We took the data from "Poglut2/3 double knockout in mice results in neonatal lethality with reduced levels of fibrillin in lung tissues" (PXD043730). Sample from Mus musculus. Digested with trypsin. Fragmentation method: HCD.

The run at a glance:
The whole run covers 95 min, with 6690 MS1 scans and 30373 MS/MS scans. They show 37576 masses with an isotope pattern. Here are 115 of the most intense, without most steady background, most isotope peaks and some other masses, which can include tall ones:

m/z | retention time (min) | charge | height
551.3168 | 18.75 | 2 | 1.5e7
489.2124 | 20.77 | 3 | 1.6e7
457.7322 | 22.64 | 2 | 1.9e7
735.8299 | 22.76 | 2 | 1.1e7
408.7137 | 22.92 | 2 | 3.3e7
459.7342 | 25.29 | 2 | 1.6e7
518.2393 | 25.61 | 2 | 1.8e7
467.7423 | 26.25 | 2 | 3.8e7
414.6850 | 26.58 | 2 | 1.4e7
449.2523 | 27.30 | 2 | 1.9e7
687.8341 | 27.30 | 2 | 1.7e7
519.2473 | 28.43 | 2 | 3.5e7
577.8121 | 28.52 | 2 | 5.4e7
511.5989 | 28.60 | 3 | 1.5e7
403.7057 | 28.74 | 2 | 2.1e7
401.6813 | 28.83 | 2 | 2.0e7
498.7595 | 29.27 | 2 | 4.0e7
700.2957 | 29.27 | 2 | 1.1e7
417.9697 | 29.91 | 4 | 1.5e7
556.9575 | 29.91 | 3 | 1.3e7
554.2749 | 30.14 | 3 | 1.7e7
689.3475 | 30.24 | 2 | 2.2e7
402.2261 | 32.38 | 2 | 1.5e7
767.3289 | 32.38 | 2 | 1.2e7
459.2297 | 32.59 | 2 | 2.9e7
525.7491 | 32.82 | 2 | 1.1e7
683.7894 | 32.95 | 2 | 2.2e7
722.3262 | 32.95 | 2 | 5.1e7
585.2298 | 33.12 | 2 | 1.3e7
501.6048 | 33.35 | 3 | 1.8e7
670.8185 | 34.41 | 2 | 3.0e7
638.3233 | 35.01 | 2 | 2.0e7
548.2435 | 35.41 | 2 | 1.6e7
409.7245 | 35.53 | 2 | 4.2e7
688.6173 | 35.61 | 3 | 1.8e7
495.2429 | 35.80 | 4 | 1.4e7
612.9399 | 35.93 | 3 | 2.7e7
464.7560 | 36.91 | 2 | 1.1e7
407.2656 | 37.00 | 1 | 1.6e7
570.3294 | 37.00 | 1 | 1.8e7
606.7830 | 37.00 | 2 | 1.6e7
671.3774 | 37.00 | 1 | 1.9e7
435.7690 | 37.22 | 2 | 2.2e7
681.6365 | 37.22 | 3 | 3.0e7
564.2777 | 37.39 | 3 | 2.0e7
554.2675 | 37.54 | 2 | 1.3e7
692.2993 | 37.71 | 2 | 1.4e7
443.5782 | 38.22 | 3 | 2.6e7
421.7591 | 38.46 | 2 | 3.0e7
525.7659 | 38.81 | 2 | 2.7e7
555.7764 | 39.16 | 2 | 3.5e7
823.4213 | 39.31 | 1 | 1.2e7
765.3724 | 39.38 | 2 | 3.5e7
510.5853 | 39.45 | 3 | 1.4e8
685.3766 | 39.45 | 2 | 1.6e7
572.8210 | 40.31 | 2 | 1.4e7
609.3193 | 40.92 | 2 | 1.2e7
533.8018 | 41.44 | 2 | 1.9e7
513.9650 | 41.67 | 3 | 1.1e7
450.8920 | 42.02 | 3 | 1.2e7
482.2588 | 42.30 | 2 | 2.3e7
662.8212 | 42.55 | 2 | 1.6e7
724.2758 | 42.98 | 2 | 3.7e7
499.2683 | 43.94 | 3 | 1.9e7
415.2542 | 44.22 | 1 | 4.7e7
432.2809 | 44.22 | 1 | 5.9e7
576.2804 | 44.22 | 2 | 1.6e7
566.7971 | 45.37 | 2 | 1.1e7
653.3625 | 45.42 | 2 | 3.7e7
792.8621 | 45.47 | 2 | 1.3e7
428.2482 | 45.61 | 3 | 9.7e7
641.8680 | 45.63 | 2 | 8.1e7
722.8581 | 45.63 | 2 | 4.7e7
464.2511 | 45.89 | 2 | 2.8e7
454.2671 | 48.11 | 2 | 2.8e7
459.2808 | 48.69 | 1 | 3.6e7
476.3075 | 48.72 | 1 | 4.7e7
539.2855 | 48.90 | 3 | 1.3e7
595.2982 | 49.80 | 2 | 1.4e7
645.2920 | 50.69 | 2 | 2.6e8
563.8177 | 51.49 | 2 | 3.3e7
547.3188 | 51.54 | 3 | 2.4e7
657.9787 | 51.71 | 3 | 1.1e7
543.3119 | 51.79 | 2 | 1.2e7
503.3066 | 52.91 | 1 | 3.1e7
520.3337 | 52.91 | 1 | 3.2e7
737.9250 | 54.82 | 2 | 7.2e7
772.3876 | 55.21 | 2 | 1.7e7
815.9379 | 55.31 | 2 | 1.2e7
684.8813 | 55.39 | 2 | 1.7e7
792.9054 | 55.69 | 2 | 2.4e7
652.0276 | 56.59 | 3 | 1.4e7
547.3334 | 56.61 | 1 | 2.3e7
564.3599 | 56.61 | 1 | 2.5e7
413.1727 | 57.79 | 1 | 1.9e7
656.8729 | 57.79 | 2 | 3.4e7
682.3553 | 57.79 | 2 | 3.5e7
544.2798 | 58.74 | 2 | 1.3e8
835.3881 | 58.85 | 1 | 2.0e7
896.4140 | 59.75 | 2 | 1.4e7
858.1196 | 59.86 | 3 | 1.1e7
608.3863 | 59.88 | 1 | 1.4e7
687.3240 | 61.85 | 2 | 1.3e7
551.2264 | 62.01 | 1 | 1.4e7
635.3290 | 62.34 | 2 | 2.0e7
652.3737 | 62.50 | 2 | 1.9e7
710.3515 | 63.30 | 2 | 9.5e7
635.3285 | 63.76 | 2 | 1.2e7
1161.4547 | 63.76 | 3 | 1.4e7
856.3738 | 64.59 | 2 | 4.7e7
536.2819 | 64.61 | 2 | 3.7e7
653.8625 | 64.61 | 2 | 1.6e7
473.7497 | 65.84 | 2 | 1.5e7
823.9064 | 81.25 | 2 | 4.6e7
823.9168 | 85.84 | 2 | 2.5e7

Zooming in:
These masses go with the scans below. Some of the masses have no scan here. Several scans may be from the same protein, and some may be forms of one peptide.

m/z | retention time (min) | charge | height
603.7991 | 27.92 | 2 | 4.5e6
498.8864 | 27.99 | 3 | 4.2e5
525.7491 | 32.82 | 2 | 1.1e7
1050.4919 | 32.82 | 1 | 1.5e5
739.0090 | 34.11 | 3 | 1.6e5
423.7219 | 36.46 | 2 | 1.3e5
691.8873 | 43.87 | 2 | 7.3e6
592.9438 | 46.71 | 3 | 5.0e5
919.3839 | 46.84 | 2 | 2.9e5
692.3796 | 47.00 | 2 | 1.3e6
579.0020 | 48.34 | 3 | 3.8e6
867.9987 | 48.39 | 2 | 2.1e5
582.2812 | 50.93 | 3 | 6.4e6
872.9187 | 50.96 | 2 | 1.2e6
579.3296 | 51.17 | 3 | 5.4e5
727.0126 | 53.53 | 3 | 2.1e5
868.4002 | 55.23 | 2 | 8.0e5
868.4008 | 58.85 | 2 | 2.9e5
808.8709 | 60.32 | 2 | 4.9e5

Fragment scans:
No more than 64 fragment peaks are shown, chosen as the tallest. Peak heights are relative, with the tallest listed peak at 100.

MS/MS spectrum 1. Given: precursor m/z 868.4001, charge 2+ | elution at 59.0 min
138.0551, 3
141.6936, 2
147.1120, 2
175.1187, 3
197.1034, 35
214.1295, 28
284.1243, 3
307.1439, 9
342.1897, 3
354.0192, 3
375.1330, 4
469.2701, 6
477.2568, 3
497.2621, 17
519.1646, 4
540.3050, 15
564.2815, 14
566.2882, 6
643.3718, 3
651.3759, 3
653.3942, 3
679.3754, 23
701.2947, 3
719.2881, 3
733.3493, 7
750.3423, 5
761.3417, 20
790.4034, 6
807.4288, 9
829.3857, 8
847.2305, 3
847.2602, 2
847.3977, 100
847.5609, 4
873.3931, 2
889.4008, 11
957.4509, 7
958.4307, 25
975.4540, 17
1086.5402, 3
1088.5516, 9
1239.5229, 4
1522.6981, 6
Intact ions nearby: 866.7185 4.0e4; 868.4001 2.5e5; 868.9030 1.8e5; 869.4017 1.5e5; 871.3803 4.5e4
Peak annotations:
ion	m/z
y1 +K	147.1120
y2 +C(cam)	307.1439
y4 +GL	477.2568
y5 +S	564.2815
y7 +AD	750.3423
y8 +P	847.3977
y9 +Q	975.4540
y10 +L	1088.5516
y11 +C(triox)	1239.5229
b2 +GR	214.1295
b4 +PW	497.2621
b6 +C(triox)L	761.3417
b7 +Q	889.4008
y8-H2O	829.3857
y9-H2O	957.4509
y9-NH3	958.4307
b2-NH3	197.1034
a4	469.2701
a6	733.3493
int PAD	284.1243
Possible peptides:
- GRPWC(triox)LQPADSGLC(cam)K: probable, 90%

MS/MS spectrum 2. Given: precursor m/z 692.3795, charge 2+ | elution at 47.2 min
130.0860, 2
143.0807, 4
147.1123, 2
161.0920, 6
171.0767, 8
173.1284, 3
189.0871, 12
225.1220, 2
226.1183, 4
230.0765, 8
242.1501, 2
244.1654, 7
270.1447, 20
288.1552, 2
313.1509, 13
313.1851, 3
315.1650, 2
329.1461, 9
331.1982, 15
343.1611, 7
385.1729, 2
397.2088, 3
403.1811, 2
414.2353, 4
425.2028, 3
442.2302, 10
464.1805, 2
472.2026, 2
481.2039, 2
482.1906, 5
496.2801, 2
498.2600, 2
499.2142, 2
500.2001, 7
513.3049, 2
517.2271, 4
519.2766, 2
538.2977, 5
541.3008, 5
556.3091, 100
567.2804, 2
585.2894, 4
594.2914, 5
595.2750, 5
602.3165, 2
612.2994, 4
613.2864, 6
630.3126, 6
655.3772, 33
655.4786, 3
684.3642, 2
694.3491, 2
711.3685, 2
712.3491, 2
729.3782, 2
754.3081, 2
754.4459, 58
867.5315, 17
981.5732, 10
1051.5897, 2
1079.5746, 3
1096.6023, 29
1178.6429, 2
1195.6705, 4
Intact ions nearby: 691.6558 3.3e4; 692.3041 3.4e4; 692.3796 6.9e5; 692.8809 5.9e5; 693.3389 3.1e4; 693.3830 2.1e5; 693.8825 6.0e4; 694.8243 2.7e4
Peak annotations:
ion	m/z
y1 +K	147.1123
y2 +P	244.1654
y3 +S	331.1982
y5 +PQ	556.3091
y6 +V	655.3772
y7 +V	754.4459
y8 +I	867.5315
y9 +N	981.5732
y10 +N(deam)	1096.6023
y11 +V	1195.6705
b2 +ST	189.0871
b3 +V	288.1552
b4 +N(deam)	403.1811
b5 +N	517.2271
b6 +I	630.3126
b7 +V	729.3782
y1-NH3	130.0860
y3-H2O	313.1851
y4-NH3	442.2302
y5-H2O	538.2977
y10-NH3	1079.5746
y11-NH3	1178.6429
b2-H2O	171.0767
b3-H2O	270.1447
b4-H2O	385.1729
b5-H2O	499.2142
b5-NH3	500.2001
b6-H2O	612.2994
b6-NH3	613.2864
b7-H2O	711.3685
b7-NH3	712.3491
a2	161.0920
a6	602.3165
int PQ	226.1183
int N(deam)N	230.0765
int PQS	313.1509
int VN(deam)N	329.1461
int N(deam)NI	343.1611
Possible peptides:
- STVN(deam)NIVVPQSPK: confident, 99%

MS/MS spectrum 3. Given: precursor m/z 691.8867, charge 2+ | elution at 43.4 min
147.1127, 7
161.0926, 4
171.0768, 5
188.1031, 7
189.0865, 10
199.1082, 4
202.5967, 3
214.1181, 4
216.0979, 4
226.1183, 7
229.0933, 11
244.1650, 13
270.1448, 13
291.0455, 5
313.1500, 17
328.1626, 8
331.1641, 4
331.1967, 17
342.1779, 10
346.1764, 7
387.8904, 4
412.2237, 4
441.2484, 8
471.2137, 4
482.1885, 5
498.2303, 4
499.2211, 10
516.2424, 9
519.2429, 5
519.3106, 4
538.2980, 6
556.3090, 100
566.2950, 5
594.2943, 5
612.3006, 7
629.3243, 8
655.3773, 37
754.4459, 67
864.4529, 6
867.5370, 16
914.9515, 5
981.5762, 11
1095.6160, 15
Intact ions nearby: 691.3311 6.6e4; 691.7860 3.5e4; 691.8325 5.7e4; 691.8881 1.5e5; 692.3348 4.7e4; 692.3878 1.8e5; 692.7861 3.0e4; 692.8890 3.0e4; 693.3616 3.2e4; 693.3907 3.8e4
Compared with scan 2, this peptide measures about 0.99 Da lighter. Recurring here: scan 2's y1, y2, y3, y5, y6, y7, y8 and y9. Moved by the same mass: that scan's b5 to 516.2424, b6 to 629.3243, y10 to 1095.6160.
Peak annotations:
ion	m/z
y1 +K	147.1127
y2 +P	244.1650
y3 +S	331.1967
y5 +PQ	556.3090
y6 +V	655.3773
y7 +V	754.4459
y8 +I	867.5370
y9 +N	981.5762
y10 +N	1095.6160
b2 +ST	189.0865
b5 +VNN	516.2424
b6 +I	629.3243
y4-H2O	441.2484
y5-H2O	538.2980
b2-H2O	171.0768
b3-H2O	270.1448
b5-H2O	498.2303
b5-NH3	499.2211
b6-NH3	612.3006
a2	161.0926
int QS-CO	188.1031
int VN	214.1181
int QS	216.0979
int PQ	226.1183
int NN	229.0933
int PQS	313.1500
int VNN	328.1626
int NNI	342.1779
Possible peptides:
- STVNNIVVPQSPK: confident, 99%

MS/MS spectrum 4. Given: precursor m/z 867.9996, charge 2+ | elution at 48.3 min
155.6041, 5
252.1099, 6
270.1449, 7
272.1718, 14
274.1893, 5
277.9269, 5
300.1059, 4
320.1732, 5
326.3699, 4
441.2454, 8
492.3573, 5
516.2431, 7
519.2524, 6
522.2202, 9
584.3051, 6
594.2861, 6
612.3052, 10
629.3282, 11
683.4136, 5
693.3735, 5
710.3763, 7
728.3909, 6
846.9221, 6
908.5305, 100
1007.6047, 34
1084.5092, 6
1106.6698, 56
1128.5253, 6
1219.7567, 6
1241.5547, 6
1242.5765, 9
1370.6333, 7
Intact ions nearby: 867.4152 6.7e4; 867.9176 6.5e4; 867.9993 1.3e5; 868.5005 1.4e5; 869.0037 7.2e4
Compared with scan 3, the neutral mass is about 352.23 Da heavier. Recurring here: scan 3's b5 and b6. Moved by the same mass: scan 3's y3 to 683.4136 (y6 here), y5 to 908.5305 (y8 here), y6 to 1007.6047 (y9 here), y7 to 1106.6698 (y10 here), y8 to 1219.7567 (y11 here).
Peak annotations:
ion	m/z
y2 +PR	272.1718
y6	683.4136
y8 +PQ	908.5305
y9 +V	1007.6047
y10 +V	1106.6698
y11 +I	1219.7567
b5	516.2431
b6 +I	629.3282
b7 +V	728.3909
b3-H2O	270.1449
b6-NH3	612.3052
b7-H2O	710.3763
int VNNI	441.2454
Possible peptides:
- STVNNIVVPQSPKVPR: probable, 90%

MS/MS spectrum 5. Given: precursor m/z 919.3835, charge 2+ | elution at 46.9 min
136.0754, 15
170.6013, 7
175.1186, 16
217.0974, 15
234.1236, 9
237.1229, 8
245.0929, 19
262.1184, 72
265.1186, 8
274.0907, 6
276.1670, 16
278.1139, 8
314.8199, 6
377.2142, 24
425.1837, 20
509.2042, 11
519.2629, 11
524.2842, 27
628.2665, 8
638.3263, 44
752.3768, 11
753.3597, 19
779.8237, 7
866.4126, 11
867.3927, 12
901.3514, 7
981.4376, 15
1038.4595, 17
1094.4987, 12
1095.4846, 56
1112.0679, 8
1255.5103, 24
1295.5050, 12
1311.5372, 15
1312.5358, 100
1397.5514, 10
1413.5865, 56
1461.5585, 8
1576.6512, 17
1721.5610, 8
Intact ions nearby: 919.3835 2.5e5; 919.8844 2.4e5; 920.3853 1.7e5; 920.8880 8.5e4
Peak annotations:
ion	m/z
y1 +R	175.1186
y2 +T	276.1670
y3 +T	377.2142
y4 +F	524.2842
y5 +N	638.3263
y6 +N(deam)	753.3597
y7 +N	867.3927
y8 +N	981.4376
y9 +G	1038.4595
y10 +G	1095.4846
y11 +C(cam)	1255.5103
y11 2+	628.2665
y12 +G	1312.5358
y13 +T	1413.5865
y14 +Y	1576.6512
b2 +FN	262.1184
b3 +Y	425.1837
b13	1461.5585
y12-NH3	1295.5050
y14-H2O 2+	779.8237
b2-NH3	245.0929
b4-NH3	509.2042
a2	234.1236
int YT-CO	237.1229
int YT	265.1186
int NY	278.1139
immonium Y	136.0754
Possible peptides:
- FNYTGC(cam)GGNNN(deam)NFTTR: likely, 70%
- FNYTGC(cam)GGN(deam)NNNFTTR: unlikely, 15%
- FNYTGC(cam)GGNN(deam)NNFTTR: unlikely, 5%

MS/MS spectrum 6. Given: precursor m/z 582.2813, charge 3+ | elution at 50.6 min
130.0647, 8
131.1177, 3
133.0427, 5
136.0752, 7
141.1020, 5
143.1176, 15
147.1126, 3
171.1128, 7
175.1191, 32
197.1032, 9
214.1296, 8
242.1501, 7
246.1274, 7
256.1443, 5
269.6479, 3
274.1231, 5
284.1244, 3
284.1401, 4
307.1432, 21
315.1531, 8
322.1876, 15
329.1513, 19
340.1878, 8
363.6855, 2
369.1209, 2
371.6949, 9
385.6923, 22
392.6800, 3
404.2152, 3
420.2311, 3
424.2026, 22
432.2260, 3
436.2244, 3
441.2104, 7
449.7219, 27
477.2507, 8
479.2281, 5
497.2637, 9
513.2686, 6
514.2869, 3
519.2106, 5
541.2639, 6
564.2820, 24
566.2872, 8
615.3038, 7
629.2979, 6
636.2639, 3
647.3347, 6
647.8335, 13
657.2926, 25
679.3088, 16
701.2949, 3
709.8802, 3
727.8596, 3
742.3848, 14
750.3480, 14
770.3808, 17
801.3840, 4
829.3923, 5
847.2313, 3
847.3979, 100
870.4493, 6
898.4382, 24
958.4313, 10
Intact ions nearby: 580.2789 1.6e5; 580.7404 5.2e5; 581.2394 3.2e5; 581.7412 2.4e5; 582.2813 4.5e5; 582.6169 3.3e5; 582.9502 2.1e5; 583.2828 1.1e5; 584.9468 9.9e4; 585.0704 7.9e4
Relative to scan 1, the neutral mass is about 9.04 Da heavier. The peaks in common include that scan's b2, b4, y1, y2, y4, y5, y7 and y8. Shifted by that mass: scan 1's b6 to 770.3808, b7 to 898.4382.
Peak annotations:
ion	m/z
y1 +K	147.1126
y2 +C(cam)	307.1432
y3 +L	420.2311
y4 +G	477.2507
y5 +S	564.2820
y6 +D	679.3088
y7 +A	750.3480
y8 +P	847.3979
y8 2+	424.2026
b2 +GR	214.1296
b4 +PW	497.2637
b5 +C(cam)	657.2926
b5 2+	329.1513
b6 +L	770.3808
b6 2+	385.6923
b7 +Q	898.4382
b7 2+	449.7219
y8-H2O	829.3923
y9-NH3	958.4313
y9-H2O 2+	479.2281
b2-NH3	197.1032
b7-NH3 2+	441.2104
a5	629.2979
a6	742.3848
int GL-CO	143.1176
int GL	171.1128
int LQ	242.1501
int C(cam)L-CO	246.1274
int PW-CO	256.1443
int C(cam)L	274.1231
int PAD	284.1244
int PW	284.1401
int PADSGL	541.2639
immonium C(cam)	133.0427
Possible peptides:
- GRPWC(cam)LQPADSGLC(cam)K: confident, 99%

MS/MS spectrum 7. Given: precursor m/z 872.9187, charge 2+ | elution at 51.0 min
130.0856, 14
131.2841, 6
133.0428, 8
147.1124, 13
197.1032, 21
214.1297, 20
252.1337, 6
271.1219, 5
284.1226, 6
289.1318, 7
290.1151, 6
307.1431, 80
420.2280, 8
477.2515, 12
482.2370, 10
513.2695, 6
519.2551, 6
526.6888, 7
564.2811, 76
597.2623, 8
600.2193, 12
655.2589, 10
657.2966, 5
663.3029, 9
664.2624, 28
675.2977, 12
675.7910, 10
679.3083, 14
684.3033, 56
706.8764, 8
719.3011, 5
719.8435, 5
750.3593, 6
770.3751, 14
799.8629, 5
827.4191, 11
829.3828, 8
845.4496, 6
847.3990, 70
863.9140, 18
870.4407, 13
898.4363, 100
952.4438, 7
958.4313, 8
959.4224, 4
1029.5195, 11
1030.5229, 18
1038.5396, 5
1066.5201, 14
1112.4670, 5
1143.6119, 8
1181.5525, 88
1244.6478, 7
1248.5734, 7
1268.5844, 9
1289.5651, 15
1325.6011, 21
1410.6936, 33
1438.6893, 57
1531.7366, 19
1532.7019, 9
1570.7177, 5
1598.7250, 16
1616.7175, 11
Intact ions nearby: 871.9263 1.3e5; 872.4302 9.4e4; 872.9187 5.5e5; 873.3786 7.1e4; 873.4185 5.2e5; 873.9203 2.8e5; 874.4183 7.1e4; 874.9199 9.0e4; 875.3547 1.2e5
Same neutral mass as scan 6, in a different charge state and at about the same time. Shared peaks include that scan's b7, y1, y2, y3, y4, y5, y6 and y8.
Peak annotations:
ion	m/z
y1 +K	147.1124
y2 +C(cam)	307.1431
y3 +L	420.2280
y4 +G	477.2515
y5 +S	564.2811
y6 +D	679.3083
y8 +PA	847.3990
y11 +C(cam)LQ	1248.5734
b2 +GR	214.1297
b5 +PWC(cam)	657.2966
b6 +L	770.3751
b7 +Q	898.4363
b9 +PA	1066.5201
b10 +D	1181.5525
b11 +S	1268.5844
b12 +G	1325.6011
b12 2+	663.3029
b13 +L	1438.6893
b13 2+	719.8435
b14 +C(cam)	1598.7250
b14 2+	799.8629
y1-NH3	130.0856
y2-H2O	289.1318
y2-NH3	290.1151
y8-H2O	829.3828
y9-NH3	958.4313
b2-NH3	197.1032
a7	870.4407
a13	1410.6936
a14	1570.7177
parent-H2O 2+	863.9140
int PAD	284.1226
immonium C(cam)	133.0428
Possible peptides:
- GRPWC(cam)LQPADSGLC(cam)K: confident, 99%

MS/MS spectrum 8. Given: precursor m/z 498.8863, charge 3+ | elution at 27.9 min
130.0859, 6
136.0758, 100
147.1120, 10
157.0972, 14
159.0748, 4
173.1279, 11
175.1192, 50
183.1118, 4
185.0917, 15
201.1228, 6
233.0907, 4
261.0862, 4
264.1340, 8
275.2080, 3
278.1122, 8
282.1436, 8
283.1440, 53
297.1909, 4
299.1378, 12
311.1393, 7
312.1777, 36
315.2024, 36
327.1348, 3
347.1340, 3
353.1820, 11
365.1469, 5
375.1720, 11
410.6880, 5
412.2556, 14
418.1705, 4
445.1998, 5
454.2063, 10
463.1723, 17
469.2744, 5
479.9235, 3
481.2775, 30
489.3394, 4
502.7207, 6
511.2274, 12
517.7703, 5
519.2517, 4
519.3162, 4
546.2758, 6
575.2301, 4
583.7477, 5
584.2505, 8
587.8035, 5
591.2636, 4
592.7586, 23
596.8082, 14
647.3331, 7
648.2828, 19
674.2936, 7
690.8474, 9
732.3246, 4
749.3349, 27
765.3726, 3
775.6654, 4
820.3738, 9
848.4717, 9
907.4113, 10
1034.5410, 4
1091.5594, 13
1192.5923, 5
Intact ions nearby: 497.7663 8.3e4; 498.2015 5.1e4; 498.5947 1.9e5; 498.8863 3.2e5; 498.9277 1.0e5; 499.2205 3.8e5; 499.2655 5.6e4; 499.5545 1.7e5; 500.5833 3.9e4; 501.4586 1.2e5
Peak annotations:
ion	m/z
y1 +R	175.1192
y2 +H	312.1777
y3 +C(triox)	463.1723
y4 +K	591.2636
y5 +G	648.2828
y6 +T	749.3349
y6 2+	375.1720
y7 +A	820.3738
y7 2+	410.6880
y8 +S	907.4113
y8 2+	454.2063
y9 2+ +N	511.2274
y10 2+ +Y	592.7586
y11 2+ +Y	674.2936
b2 +FY	311.1393
y8-H2O 2+	445.1998
y10-NH3 2+	584.2505
a2	283.1440
int SA	159.0748
int YN	278.1122
int YY-CO	299.1378
int YY	327.1348
int YNS-H2O	347.1340
int YNS	365.1469
immonium Y	136.0758
Possible peptides:
- FYYNSATGKC(triox)HR: probable, 90%

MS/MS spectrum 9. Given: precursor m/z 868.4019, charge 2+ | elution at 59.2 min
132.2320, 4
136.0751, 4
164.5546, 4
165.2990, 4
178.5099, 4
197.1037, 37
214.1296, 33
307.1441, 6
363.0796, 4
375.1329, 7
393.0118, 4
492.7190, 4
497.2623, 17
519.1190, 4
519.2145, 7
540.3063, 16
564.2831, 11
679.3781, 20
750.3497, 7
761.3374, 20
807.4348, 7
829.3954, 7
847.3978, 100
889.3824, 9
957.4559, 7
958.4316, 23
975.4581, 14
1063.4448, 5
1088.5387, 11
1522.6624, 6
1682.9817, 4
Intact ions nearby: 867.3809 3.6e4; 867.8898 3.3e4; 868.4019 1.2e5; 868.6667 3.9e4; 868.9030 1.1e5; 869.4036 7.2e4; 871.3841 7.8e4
Same precursor as scan 1 and at about the same time. Recurring here: scan 1's b4, b6, y2, y5, y7, y8, y9 and y10.
Peak annotations:
ion	m/z
y2 +C(cam)K	307.1441
y5 +SGL	564.2831
y7 +AD	750.3497
y8 +P	847.3978
y9 +Q	975.4581
y10 +L	1088.5387
y13 +PWC(triox)	1522.6624
b2 +GR	214.1296
b4 +PW	497.2623
b6 +C(triox)L	761.3374
y8-H2O	829.3954
y9-H2O	957.4559
y9-NH3	958.4316
b2-NH3	197.1037
Possible peptides:
- GRPWC(triox)LQPADSGLC(cam)K: probable, 90%

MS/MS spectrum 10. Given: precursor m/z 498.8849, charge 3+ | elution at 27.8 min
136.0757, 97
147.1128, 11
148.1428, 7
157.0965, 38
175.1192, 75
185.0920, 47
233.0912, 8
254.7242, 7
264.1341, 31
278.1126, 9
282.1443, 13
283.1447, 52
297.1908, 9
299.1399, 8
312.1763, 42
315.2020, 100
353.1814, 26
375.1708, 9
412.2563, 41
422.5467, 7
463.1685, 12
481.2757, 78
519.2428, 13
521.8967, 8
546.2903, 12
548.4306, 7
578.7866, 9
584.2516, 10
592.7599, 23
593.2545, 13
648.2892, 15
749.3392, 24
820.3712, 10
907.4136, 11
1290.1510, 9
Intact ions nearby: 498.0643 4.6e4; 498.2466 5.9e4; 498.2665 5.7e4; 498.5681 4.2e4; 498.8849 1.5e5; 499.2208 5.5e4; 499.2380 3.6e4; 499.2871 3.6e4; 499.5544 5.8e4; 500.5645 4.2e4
The same precursor as scan 8 and at about the same time. The peaks in common include scan 8's y2, y3, y5, y6, y6 2+, y7, y8 and y10 2+.
Peak annotations:
ion	m/z
y1 +R	175.1192
y2 +H	312.1763
y3 +C(triox)	463.1685
y5 +GK	648.2892
y6 +T	749.3392
y6 2+	375.1708
y7 +A	820.3712
y8 +S	907.4136
y10 2+ +YN	592.7599
y10-NH3 2+	584.2516
a2	283.1447
int YN	278.1126
immonium Y	136.0757
Possible peptides:
- FYYNSATGKC(triox)HR: probable, 90%

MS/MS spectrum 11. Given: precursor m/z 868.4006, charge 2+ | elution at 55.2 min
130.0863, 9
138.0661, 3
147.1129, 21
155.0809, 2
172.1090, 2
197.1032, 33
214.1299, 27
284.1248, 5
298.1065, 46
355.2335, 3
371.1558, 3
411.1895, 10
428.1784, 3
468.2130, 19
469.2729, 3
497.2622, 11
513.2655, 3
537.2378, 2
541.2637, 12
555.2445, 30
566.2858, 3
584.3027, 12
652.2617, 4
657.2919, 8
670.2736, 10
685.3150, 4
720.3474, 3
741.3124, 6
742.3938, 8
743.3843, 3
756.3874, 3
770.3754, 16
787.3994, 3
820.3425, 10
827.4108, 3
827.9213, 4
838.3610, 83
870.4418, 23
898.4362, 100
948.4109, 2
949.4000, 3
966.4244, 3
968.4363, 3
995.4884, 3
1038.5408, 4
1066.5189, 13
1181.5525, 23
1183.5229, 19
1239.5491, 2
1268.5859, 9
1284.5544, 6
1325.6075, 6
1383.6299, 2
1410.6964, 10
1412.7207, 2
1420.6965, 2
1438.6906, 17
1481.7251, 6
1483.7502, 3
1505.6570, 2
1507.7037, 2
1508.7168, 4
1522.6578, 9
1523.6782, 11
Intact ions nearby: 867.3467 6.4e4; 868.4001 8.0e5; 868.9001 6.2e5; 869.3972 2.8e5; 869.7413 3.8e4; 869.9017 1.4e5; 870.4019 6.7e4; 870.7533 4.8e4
Same precursor as scan 1, but 4 min earlier. A modification may sit on another residue here, which would move the fragments between the two sites. Shared peaks include scan 1's b2, b4 and y1.
Peak annotations:
ion	m/z
y1 +K	147.1129
y2 +C(triox)	298.1065
y3 +L	411.1895
y4 +G	468.2130
y5 +S	555.2445
y6 +D	670.2736
y7 +A	741.3124
y7 2+	371.1558
y8 +P	838.3610
y9 +Q	966.4244
y13	1522.6578
b2 +GR	214.1299
b4 +PW	497.2622
b5 +C(cam)	657.2919
b6 +L	770.3754
b7 +Q	898.4362
b8 +P	995.4884
b9 +A	1066.5189
b10 +D	1181.5525
b11 +S	1268.5859
b12 +G	1325.6075
b13 +L	1438.6906
y1-NH3	130.0863
y5-H2O	537.2378
y6-H2O	652.2617
y9-H2O	948.4109
y9-NH3	949.4000
b2-NH3	197.1032
a7	870.4418
a13	1410.6964
int PAD	284.1248
int PADSG	428.1784
int PADSGL	541.2637
int PWC(cam)LQ	685.3150
Possible peptides:
- GRPWC(cam)LQPADSGLC(triox)K: probable, 90%

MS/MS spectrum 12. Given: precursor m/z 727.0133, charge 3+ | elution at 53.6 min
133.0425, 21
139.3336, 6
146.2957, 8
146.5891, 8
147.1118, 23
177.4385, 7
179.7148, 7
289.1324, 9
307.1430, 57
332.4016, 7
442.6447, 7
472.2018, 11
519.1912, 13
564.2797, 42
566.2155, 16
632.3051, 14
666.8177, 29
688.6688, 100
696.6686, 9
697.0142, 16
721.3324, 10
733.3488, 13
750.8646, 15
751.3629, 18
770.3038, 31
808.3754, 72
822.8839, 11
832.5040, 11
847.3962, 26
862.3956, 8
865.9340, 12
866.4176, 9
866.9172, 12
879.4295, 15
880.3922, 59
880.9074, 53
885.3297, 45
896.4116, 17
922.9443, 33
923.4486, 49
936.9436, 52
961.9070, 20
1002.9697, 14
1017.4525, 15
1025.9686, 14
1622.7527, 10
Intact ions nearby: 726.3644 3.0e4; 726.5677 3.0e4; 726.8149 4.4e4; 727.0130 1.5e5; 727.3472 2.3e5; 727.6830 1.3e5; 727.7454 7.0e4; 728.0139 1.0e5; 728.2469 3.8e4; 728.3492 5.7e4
Relative to scan 7, the neutral mass is about 434.20 Da heavier. Shared peaks include scan 7's y1, y2, y5 and y8. Shifted by that mass, divided by the ion's charge: that scan's b12 2+ to 880.3922 (b15 2+ here), b13 2+ to 936.9436 (b16 2+ here).
Peak annotations:
ion	m/z
y1 +K	147.1118
y2 +C(cam)	307.1430
y5 +SGL	564.2797
y8 +PAD	847.3962
y17 3+	688.6688
b10 2+	666.8177
b12 2+ +PA	750.8646
b13 2+ +D	808.3754
b15 2+ +SG	880.3922
b16 2+ +L	936.9436
y2-H2O	289.1324
parent-NH3 3+	721.3324
immonium C(cam)	133.0425
b12 2+ isotope	751.3629
Possible peptides:
- DYRGRPWC(cam)LQPADSGLC(cam)K: probable, 90%

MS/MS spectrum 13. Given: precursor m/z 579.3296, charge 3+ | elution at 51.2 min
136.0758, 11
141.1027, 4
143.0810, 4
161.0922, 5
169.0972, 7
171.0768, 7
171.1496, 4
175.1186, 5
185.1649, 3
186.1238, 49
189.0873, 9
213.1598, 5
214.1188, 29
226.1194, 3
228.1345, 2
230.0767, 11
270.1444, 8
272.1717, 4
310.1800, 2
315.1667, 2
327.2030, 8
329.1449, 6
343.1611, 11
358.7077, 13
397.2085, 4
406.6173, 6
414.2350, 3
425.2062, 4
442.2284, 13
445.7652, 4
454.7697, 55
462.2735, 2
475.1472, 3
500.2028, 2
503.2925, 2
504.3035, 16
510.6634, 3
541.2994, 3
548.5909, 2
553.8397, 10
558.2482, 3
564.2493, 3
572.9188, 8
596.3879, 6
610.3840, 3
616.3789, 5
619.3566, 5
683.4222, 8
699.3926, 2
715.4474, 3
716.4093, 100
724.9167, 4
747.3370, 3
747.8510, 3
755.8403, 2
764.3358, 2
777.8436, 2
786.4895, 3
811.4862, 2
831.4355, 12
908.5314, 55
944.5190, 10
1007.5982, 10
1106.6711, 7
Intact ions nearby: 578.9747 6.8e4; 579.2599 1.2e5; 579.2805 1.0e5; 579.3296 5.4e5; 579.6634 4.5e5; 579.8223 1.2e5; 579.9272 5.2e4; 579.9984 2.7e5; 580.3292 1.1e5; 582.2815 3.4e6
Relative to scan 4, this peptide measures about 0.98 Da heavier. Shared peaks include that scan's y2, y6, y8, y9 and y10.
Peak annotations:
ion	m/z
y1 +R	175.1186
y2 +P	272.1717
y3 2+ +V	186.1238
y5 +PK	596.3879
y6 +S	683.4222
y7 +Q	811.4862
y8 +P	908.5314
y8 2+	454.7697
y9 +V	1007.5982
y9 2+	504.3035
y10 +V	1106.6711
y10 2+	553.8397
y11 2+ +I	610.3840
y13 2+ +NN(deam)	724.9167
b2 +ST	189.0873
y8-H2O 2+	445.7652
y13-NH3 2+	716.4093
b2-H2O	171.0768
b3-H2O	270.1444
b5-NH3	500.2028
a2	161.0922
int IV-CO	185.1649
int IV	213.1598
int VN	214.1188
int PQ	226.1194
int NN(deam)	230.0767
int TVN	315.1667
int VNN(deam)	329.1449
int NN(deam)I	343.1611
int VNN(deam)I	442.2284
Possible peptides:
- STVNN(deam)IVVPQSPKVPR: possible, 55%
- STVN(deam)NIVVPQSPKVPR: possible, 40%

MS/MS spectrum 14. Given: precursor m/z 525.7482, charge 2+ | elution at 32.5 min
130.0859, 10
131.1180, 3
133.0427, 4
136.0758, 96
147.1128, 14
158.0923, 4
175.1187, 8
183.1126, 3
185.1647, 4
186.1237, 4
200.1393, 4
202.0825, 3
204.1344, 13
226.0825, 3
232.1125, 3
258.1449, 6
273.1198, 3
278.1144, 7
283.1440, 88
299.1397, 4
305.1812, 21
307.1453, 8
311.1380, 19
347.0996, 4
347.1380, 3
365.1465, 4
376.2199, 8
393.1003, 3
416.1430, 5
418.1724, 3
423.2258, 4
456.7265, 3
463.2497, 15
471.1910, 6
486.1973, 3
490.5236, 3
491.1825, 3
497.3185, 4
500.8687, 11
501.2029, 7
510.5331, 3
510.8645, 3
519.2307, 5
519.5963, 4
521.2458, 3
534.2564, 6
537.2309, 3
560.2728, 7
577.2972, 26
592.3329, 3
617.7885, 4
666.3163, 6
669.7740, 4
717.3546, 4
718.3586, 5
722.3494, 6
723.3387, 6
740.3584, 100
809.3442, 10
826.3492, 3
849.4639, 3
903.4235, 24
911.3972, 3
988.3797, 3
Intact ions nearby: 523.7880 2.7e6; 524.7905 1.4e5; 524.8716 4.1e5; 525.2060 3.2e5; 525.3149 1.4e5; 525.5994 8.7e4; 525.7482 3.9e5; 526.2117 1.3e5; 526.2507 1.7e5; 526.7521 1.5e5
Compared with scan 10, the neutral mass is about 444.15 Da lighter. Shifted by that mass: scan 10's y5 to 204.1344 (y2 here), y6 to 305.1812 (y3 here), y7 to 376.2199 (y4 here).
Peak annotations:
ion	m/z
y1 +K	147.1128
y2 +G	204.1344
y3 +T	305.1812
y4 +A	376.2199
y5 +S	463.2497
y6 +N	577.2972
y7 +Y	740.3584
y8 +Y	903.4235
b2 +FY	311.1380
y1-NH3	130.0859
y2-H2O	186.1237
y6-NH3	560.2728
y7-H2O	722.3494
y7-NH3	723.3387
a2	283.1440
int NS	202.0825
int NSA	273.1198
int YN	278.1144
int YNS-H2O	347.1380
int YNS	365.1465
immonium Y	136.0758
Possible peptides:
- FYYNSATGK: confident, 99%

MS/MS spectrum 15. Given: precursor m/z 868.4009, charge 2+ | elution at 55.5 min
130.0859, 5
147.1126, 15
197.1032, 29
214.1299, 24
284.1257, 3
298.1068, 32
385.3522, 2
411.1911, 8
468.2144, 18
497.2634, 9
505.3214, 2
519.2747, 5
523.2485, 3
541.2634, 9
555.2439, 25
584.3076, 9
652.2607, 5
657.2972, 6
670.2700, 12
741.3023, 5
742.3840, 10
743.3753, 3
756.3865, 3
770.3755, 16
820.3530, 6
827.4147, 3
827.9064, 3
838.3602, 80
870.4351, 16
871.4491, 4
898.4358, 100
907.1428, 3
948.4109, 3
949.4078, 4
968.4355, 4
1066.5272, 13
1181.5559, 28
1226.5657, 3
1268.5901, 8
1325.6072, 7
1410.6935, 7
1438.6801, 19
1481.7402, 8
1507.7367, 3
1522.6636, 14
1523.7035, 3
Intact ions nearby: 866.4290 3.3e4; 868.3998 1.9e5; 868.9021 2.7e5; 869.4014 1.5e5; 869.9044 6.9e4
The same precursor as scan 11 and at about the same time. Recurring here: scan 11's y2, y3, y4, y5, y6, y7, y8 and y13.
Peak annotations:
ion	m/z
y1 +K	147.1126
y2 +C(triox)	298.1068
y3 +L	411.1911
y4 +G	468.2144
y5 +S	555.2439
y6 +D	670.2700
y7 +A	741.3023
y8 +P	838.3602
y13	1522.6636
b2 +GR	214.1299
b4 +PW	497.2634
b5 +C(cam)	657.2972
b6 +L	770.3755
b7 +Q	898.4358
b9 +PA	1066.5272
b10 +D	1181.5559
b11 +S	1268.5901
b12 +G	1325.6072
b13 +L	1438.6801
y1-NH3	130.0859
y6-H2O	652.2607
y8-H2O	820.3530
y9-H2O	948.4109
b2-NH3	197.1032
a6	742.3840
a7	870.4351
a13	1410.6935
int PAD	284.1257
int PADSGL	541.2634
Possible peptides:
- GRPWC(cam)LQPADSGLC(triox)K: probable, 90%

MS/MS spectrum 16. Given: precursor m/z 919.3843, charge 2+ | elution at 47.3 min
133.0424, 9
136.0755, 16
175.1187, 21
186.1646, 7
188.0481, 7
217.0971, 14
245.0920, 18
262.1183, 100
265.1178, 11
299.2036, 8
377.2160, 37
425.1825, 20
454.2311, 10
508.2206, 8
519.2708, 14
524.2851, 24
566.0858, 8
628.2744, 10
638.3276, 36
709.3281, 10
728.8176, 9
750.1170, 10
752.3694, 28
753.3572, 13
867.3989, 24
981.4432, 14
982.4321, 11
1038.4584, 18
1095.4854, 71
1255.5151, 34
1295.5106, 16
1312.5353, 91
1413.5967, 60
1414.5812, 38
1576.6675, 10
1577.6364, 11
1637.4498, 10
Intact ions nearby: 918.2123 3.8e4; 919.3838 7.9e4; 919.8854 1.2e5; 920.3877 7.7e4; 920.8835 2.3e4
Peak annotations:
ion	m/z
y1 +R	175.1187
y3 +TT	377.2160
y4 +F	524.2851
y5 +N	638.3276
y6 +N(deam)	753.3572
y7 +N	867.3989
y8 +N	981.4432
y9 +G	1038.4584
y10 +G	1095.4854
y11 +C(cam)	1255.5151
y12 +G	1312.5353
y13 +T	1413.5967
y14 +Y	1576.6675
b2 +FN	262.1183
b3 +Y	425.1825
y12-NH3	1295.5106
b2-NH3	245.0920
b4-H2O	508.2206
int YT	265.1178
immonium C(cam)	133.0424
immonium Y	136.0755
Possible peptides:
- FNYTGC(cam)GGNNN(deam)NFTTR: likely, 80%
- FNYTGC(cam)GGNN(deam)NNFTTR: unlikely, 15%

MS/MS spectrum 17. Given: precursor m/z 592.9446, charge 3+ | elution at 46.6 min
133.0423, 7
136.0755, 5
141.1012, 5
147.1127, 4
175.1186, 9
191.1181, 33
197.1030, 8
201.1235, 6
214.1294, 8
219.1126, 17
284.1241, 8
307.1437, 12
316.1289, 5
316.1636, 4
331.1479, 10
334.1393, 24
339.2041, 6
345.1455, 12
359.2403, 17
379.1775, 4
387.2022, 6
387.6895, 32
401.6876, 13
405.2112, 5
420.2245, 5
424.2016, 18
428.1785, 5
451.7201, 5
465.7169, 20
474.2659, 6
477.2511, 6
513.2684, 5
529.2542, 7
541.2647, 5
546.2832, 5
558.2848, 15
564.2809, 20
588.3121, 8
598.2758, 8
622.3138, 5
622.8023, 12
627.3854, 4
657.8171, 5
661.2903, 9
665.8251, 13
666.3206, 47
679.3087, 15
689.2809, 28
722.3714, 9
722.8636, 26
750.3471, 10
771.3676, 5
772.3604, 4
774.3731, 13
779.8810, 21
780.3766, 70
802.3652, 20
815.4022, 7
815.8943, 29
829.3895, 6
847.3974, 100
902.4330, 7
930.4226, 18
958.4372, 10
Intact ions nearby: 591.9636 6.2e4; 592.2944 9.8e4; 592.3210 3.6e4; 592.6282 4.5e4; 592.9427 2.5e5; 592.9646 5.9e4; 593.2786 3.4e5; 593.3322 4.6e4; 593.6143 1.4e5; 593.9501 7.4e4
Against scan 7, the neutral mass is about 31.99 Da heavier. The peaks in common include scan 7's b2, y1, y2, y3, y4, y5, y6 and y8. Shifted by that mass: that scan's b5 to 689.2809, b6 to 802.3652, b7 to 930.4226.
Peak annotations:
ion	m/z
y1 +K	147.1127
y2 +C(cam)	307.1437
y3 +L	420.2245
y4 +G	477.2511
y5 +S	564.2809
y6 +D	679.3087
y7 +A	750.3471
y8 +P	847.3974
y8 2+	424.2016
b2 +GR	214.1294
b4 +PW(diox)	529.2542
b5 +C(cam)	689.2809
b5 2+	345.1455
b6 +L	802.3652
b6 2+	401.6876
b7 +Q	930.4226
b7 2+	465.7169
y6-H2O	661.2903
y6-H2O 2+	331.1479
y8-H2O	829.3895
y9-NH3	958.4372
b2-NH3	197.1030
b10-H2O 2+	598.2758
a6	774.3731
a7	902.4330
int PAD	284.1241
int PW(diox)	316.1289
int LQP	339.2041
int PADSG	428.1785
int PADSGL	541.2647
immonium C(cam)	133.0423
Possible peptides:
- GRPW(diox)C(cam)LQPADSGLC(cam)K: probable, 90%

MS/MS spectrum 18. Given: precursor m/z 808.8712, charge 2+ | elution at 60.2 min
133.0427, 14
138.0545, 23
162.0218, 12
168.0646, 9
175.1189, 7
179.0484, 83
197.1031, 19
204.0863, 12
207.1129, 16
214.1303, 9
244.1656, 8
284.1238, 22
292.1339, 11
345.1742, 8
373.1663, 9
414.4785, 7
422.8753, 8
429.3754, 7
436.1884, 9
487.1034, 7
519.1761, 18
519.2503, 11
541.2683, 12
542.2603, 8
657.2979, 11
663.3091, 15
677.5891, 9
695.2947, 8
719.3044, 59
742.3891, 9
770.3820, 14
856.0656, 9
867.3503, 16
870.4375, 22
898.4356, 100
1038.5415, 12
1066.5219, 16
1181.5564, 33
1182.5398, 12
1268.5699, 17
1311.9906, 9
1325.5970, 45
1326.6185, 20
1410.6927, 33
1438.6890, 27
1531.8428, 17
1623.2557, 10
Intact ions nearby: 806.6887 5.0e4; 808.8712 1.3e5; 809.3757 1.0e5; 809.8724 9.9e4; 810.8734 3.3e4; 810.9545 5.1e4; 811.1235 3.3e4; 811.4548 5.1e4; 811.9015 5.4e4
Compared with scan 6, the neutral mass is about 128.09 Da lighter. Shared peaks include scan 6's b2, b5, b6 and b7. Shifted by that mass: that scan's y2 to 179.0484 (y1 here), y3 to 292.1339 (y2 here), y5 to 436.1884 (y4 here), y8 to 719.3044 (y7 here).
Peak annotations:
ion	m/z
y1 +C(cam)	179.0484
y2 +L	292.1339
y4 +SG	436.1884
y7 +PAD	719.3044
b2 +GR	214.1303
b5 +PWC(cam)	657.2979
b6 +L	770.3820
b7 +Q	898.4356
b9 +PA	1066.5219
b10 +D	1181.5564
b11 +S	1268.5699
b12 +G	1325.5970
b12 2+	663.3091
b13 +L	1438.6890
b2-NH3	197.1031
a7	870.4375
a13	1410.6927
int PAD	284.1238
immonium C(cam)	133.0427
Possible peptides:
- GRPWC(cam)LQPADSGLC(cam): confident, 99%

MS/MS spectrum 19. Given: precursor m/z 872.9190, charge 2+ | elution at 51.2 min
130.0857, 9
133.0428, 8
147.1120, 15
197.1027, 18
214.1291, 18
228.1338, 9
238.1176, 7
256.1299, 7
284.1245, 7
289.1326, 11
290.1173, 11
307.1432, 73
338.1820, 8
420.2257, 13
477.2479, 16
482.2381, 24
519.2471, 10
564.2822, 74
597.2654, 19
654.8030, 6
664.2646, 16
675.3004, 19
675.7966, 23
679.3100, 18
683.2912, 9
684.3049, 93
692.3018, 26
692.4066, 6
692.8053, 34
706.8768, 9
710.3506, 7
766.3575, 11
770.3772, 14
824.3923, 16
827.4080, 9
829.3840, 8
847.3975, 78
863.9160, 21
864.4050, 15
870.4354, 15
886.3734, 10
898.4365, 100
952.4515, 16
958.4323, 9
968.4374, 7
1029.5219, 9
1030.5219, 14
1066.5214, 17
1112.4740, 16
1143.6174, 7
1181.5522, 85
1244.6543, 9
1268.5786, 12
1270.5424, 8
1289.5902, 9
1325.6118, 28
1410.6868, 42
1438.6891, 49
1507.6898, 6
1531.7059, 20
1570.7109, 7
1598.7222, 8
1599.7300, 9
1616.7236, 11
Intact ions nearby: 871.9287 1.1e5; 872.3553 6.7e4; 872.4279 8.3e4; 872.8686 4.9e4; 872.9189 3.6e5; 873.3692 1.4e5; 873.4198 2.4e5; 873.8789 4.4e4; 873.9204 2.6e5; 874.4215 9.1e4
The same precursor as scan 7 and at about the same time. The peaks in common include scan 7's b14, y1, y2, y3, y4, y5, y6 and y8.
Peak annotations:
ion	m/z
y1 +K	147.1120
y2 +C(cam)	307.1432
y3 +L	420.2257
y4 +G	477.2479
y5 +S	564.2822
y6 +D	679.3100
y8 +PA	847.3975
y13	1531.7059
y13 2+	766.3575
b2 +GR	214.1291
b6	770.3772
b7 +Q	898.4365
b9 +PA	1066.5214
b10 +D	1181.5522
b11 +S	1268.5786
b12 +G	1325.6118
b13 +L	1438.6891
b14 +C(cam)	1598.7222
y1-NH3	130.0857
y2-H2O	289.1326
y2-NH3	290.1173
y8-H2O	829.3840
y9-NH3	958.4323
b2-NH3	197.1027
a7	870.4354
a13	1410.6868
parent-H2O 2+	863.9160
parent-NH3 2+	864.4050
int PAD	284.1245
immonium C(cam)	133.0428
b14 isotope	1599.7300
Possible peptides:
- GRPWC(cam)LQPADSGLC(cam)K: confident, 99%

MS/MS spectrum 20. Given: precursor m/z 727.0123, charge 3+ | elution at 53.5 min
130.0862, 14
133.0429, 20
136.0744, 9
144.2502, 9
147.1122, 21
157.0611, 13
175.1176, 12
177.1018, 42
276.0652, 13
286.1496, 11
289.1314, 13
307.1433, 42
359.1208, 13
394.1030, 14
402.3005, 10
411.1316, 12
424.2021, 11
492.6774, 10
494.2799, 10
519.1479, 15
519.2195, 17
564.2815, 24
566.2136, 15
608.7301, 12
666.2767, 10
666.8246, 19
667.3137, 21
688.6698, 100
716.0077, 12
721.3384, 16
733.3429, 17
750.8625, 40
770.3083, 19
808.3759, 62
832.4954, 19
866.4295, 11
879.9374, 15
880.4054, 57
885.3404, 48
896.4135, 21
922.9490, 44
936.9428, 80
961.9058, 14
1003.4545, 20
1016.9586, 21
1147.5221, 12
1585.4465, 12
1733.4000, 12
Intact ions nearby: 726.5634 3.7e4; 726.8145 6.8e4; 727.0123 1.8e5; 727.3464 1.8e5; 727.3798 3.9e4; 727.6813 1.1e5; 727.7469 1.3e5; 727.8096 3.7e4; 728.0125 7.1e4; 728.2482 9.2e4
Same precursor as scan 12 and at about the same time. Shared peaks include scan 12's b12 2+, b13 2+, b15 2+, b16 2+, y1, y2, y5 and y17 3+.
Peak annotations:
ion	m/z
y1 +K	147.1122
y2 +C(cam)	307.1433
y5 +SGL	564.2815
y8 2+ +PAD	424.2021
y17 3+	688.6698
b12 2+	750.8625
b13 2+ +D	808.3759
b15 2+ +SG	880.4054
b16 2+ +L	936.9428
b17 2+ +C(cam)	1016.9586
y1-NH3	130.0862
y2-H2O	289.1314
parent-NH3 3+	721.3384
immonium C(cam)	133.0429
immonium Y	136.0744
Possible peptides:
- DYRGRPWC(cam)LQPADSGLC(cam)K: probable, 90%

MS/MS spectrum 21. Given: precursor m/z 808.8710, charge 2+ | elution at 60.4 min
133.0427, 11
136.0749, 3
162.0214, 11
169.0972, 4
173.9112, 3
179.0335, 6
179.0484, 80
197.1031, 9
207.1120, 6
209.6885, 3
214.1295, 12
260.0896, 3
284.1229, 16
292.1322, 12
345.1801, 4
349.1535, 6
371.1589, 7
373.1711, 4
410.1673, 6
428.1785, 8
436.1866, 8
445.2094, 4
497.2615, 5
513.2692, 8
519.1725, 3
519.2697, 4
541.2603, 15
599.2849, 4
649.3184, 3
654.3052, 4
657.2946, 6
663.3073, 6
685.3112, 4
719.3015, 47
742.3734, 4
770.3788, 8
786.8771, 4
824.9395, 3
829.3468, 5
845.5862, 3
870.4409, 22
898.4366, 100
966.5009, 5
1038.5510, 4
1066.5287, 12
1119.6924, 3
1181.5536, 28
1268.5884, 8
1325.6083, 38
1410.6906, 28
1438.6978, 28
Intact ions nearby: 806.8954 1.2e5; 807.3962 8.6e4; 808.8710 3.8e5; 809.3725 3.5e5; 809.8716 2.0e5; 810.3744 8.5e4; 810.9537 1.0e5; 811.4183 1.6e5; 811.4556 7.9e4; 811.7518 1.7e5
The same precursor as scan 18 and at about the same time. The peaks in common include scan 18's b11, b12, b12 2+, b13, y1, y2, y4 and y7.
Peak annotations:
ion	m/z
y1 +C(cam)	179.0484
y2 +L	292.1322
y3 +G	349.1535
y4 +S	436.1866
y7 +PAD	719.3015
b2 +GR	214.1295
b4 +PW	497.2615
b5 +C(cam)	657.2946
b6 +L	770.3788
b7 +Q	898.4366
b9 +PA	1066.5287
b10 +D	1181.5536
b11 +S	1268.5884
b12 +G	1325.6083
b12 2+	663.3073
b13 +L	1438.6978
y8-H2O	829.3468
b2-NH3	197.1031
b12-H2O 2+	654.3052
a7	870.4409
a13	1410.6906
int PA	169.0972
int DSG	260.0896
int PAD	284.1229
int PADS	371.1589
int DSGL	373.1711
int PADSG	428.1785
int PADSGL	541.2603
int PWC(cam)LQ	685.3112
immonium C(cam)	133.0427
Possible peptides:
- GRPWC(cam)LQPADSGLC(cam): confident, 99%

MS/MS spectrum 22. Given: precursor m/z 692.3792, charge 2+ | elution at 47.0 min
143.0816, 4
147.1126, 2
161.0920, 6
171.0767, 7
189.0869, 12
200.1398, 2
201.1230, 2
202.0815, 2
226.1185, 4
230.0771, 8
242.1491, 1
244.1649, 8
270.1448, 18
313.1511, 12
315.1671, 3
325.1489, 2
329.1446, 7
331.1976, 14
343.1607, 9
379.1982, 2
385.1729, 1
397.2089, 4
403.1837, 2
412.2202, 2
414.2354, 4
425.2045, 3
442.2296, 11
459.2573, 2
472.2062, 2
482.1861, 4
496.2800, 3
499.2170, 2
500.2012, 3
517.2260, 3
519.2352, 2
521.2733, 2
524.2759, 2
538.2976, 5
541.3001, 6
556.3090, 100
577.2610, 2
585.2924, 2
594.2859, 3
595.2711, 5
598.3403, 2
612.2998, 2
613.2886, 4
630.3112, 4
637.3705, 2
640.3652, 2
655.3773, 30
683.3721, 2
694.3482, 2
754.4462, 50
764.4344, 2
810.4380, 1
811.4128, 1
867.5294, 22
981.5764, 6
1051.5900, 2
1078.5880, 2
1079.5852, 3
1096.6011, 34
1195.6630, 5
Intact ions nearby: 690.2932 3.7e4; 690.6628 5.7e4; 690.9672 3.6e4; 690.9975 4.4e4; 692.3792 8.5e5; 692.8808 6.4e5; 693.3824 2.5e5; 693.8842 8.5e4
The same precursor as scan 2 and at about the same time. Shared peaks include scan 2's y3, y5, y6, y7, y8, y9, y10 and y11.
Peak annotations:
ion	m/z
y1 +K	147.1126
y2 +P	244.1649
y3 +S	331.1976
y4 +Q	459.2573
y5 +P	556.3090
y6 +V	655.3773
y7 +V	754.4462
y8 +I	867.5294
y9 +N	981.5764
y10 +N(deam)	1096.6011
y11 +V	1195.6630
y11 2+	598.3403
b2 +ST	189.0869
b4 +VN(deam)	403.1837
b5 +N	517.2260
b6 +I	630.3112
y4-NH3	442.2296
y5-H2O	538.2976
y6-H2O	637.3705
y10-H2O	1078.5880
b2-H2O	171.0767
b3-H2O	270.1448
b4-H2O	385.1729
b5-H2O	499.2170
b5-NH3	500.2012
b6-H2O	612.2998
b6-NH3	613.2886
b8-H2O	810.4380
b8-NH3	811.4128
a2	161.0920
parent-H2O 2+	683.3721
int TV	201.1230
int N(deam)N-CO	202.0815
int PQ	226.1185
int N(deam)N	230.0771
int PQS	313.1511
int VN(deam)N	329.1446
int N(deam)NI	343.1607
int VPQS	412.2202
Possible peptides:
- STVN(deam)NIVVPQSPK: confident, 99%

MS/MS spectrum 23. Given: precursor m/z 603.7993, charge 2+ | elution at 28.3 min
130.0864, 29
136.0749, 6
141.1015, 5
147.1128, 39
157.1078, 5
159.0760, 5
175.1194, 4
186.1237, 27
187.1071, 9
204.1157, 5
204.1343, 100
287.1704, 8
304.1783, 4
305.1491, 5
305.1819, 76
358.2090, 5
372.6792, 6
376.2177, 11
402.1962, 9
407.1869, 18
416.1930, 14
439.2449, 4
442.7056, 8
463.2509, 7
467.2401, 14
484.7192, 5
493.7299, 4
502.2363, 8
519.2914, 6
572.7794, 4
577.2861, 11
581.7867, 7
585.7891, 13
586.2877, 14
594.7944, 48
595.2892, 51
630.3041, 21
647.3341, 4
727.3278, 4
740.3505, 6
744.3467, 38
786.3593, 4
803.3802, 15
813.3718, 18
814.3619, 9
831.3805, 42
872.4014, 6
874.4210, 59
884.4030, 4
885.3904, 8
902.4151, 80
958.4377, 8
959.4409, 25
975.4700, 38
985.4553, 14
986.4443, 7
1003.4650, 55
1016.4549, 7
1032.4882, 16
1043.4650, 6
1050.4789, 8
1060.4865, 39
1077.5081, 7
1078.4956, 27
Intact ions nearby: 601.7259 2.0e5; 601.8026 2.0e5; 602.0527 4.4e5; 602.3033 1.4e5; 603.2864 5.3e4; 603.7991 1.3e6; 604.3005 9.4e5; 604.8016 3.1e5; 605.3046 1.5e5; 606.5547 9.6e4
Compared with scan 14, this peptide measures about 156.10 Da heavier. The peaks in common include that scan's y1, y2, y3, y4, y5 and y7. Shifted by that mass: that scan's b2 to 467.2401 (b3 here).
Peak annotations:
ion	m/z
y1 +K	147.1128
y2 +G	204.1343
y3 +T	305.1819
y4 +A	376.2177
y5 +S	463.2509
y7 +YN	740.3505
b2 +RF	304.1783
b3 +Y	467.2401
b4 +Y	630.3041
b5 +N	744.3467
b5 2+	372.6792
b6 +S	831.3805
b6 2+	416.1930
b7 +A	902.4151
b8 +T	1003.4650
b8 2+	502.2363
b9 +G	1060.4865
y1-NH3	130.0864
y2-H2O	186.1237
y2-NH3	187.1071
y3-H2O	287.1704
y4-H2O	358.2090
y9-H2O	1032.4882
b6-H2O	813.3718
b6-H2O 2+	407.1869
b7-H2O	884.4030
b7-NH3	885.3904
b7-H2O 2+	442.7056
b8-H2O	985.4553
b8-NH3	986.4443
b9-NH3	1043.4650
a3	439.2449
a6	803.3802
a7	874.4210
a8	975.4700
parent-H2O 2+	594.7944
parent-NH3 2+	595.2892
int SA	159.0760
immonium Y	136.0749
Possible peptides:
- RFYYNSATGK: confident, 99%

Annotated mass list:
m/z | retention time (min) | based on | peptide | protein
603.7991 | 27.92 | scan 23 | RFYYNSATGK | Tfpi
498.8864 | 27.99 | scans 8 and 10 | FYYNSATGKC(triox)HR | Tfpi
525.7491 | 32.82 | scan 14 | FYYNSATGK | Tfpi
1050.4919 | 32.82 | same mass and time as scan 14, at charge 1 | FYYNSATGK | Tfpi
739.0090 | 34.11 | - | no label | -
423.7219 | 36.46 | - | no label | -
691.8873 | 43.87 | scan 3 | STVNNIVVPQSPK | Tfpi
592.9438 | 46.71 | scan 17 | GRPW(diox)C(cam)LQPADSGLC(cam)K | Tfpi
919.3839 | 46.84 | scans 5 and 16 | FNYTGC(cam)GGNNN(deam)NFTTR (site uncertain) | Tfpi
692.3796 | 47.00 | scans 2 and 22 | STVN(deam)NIVVPQSPK | Tfpi
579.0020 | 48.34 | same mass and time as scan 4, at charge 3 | STVNNIVVPQSPKVPR | Tfpi
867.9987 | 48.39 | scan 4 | STVNNIVVPQSPKVPR | Tfpi
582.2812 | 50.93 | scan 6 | GRPWC(cam)LQPADSGLC(cam)K | Tfpi
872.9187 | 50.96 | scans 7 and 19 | GRPWC(cam)LQPADSGLC(cam)K | Tfpi
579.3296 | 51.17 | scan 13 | STVNN(deam)IVVPQSPKVPR (site uncertain) | Tfpi
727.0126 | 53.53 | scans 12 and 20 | DYRGRPWC(cam)LQPADSGLC(cam)K | Tfpi
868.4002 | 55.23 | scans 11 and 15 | GRPWC(cam)LQPADSGLC(triox)K | Tfpi
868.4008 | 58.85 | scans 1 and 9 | GRPWC(triox)LQPADSGLC(cam)K | Tfpi
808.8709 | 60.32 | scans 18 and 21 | GRPWC(cam)LQPADSGLC(cam) | Tfpi

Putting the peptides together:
- Scans 1, 2, 3, 4, 5, 6, 7, 8, 9, 10, 11, 12, 13, 14, 15, 16, 17, 18, 19, 20, 21, 22 and 23: 9 peptides of Tissue factor pathway inhibitor (Tfpi, O54819). These scans cover residues 200-215, 218-235 and 240-268 of its 306 residues.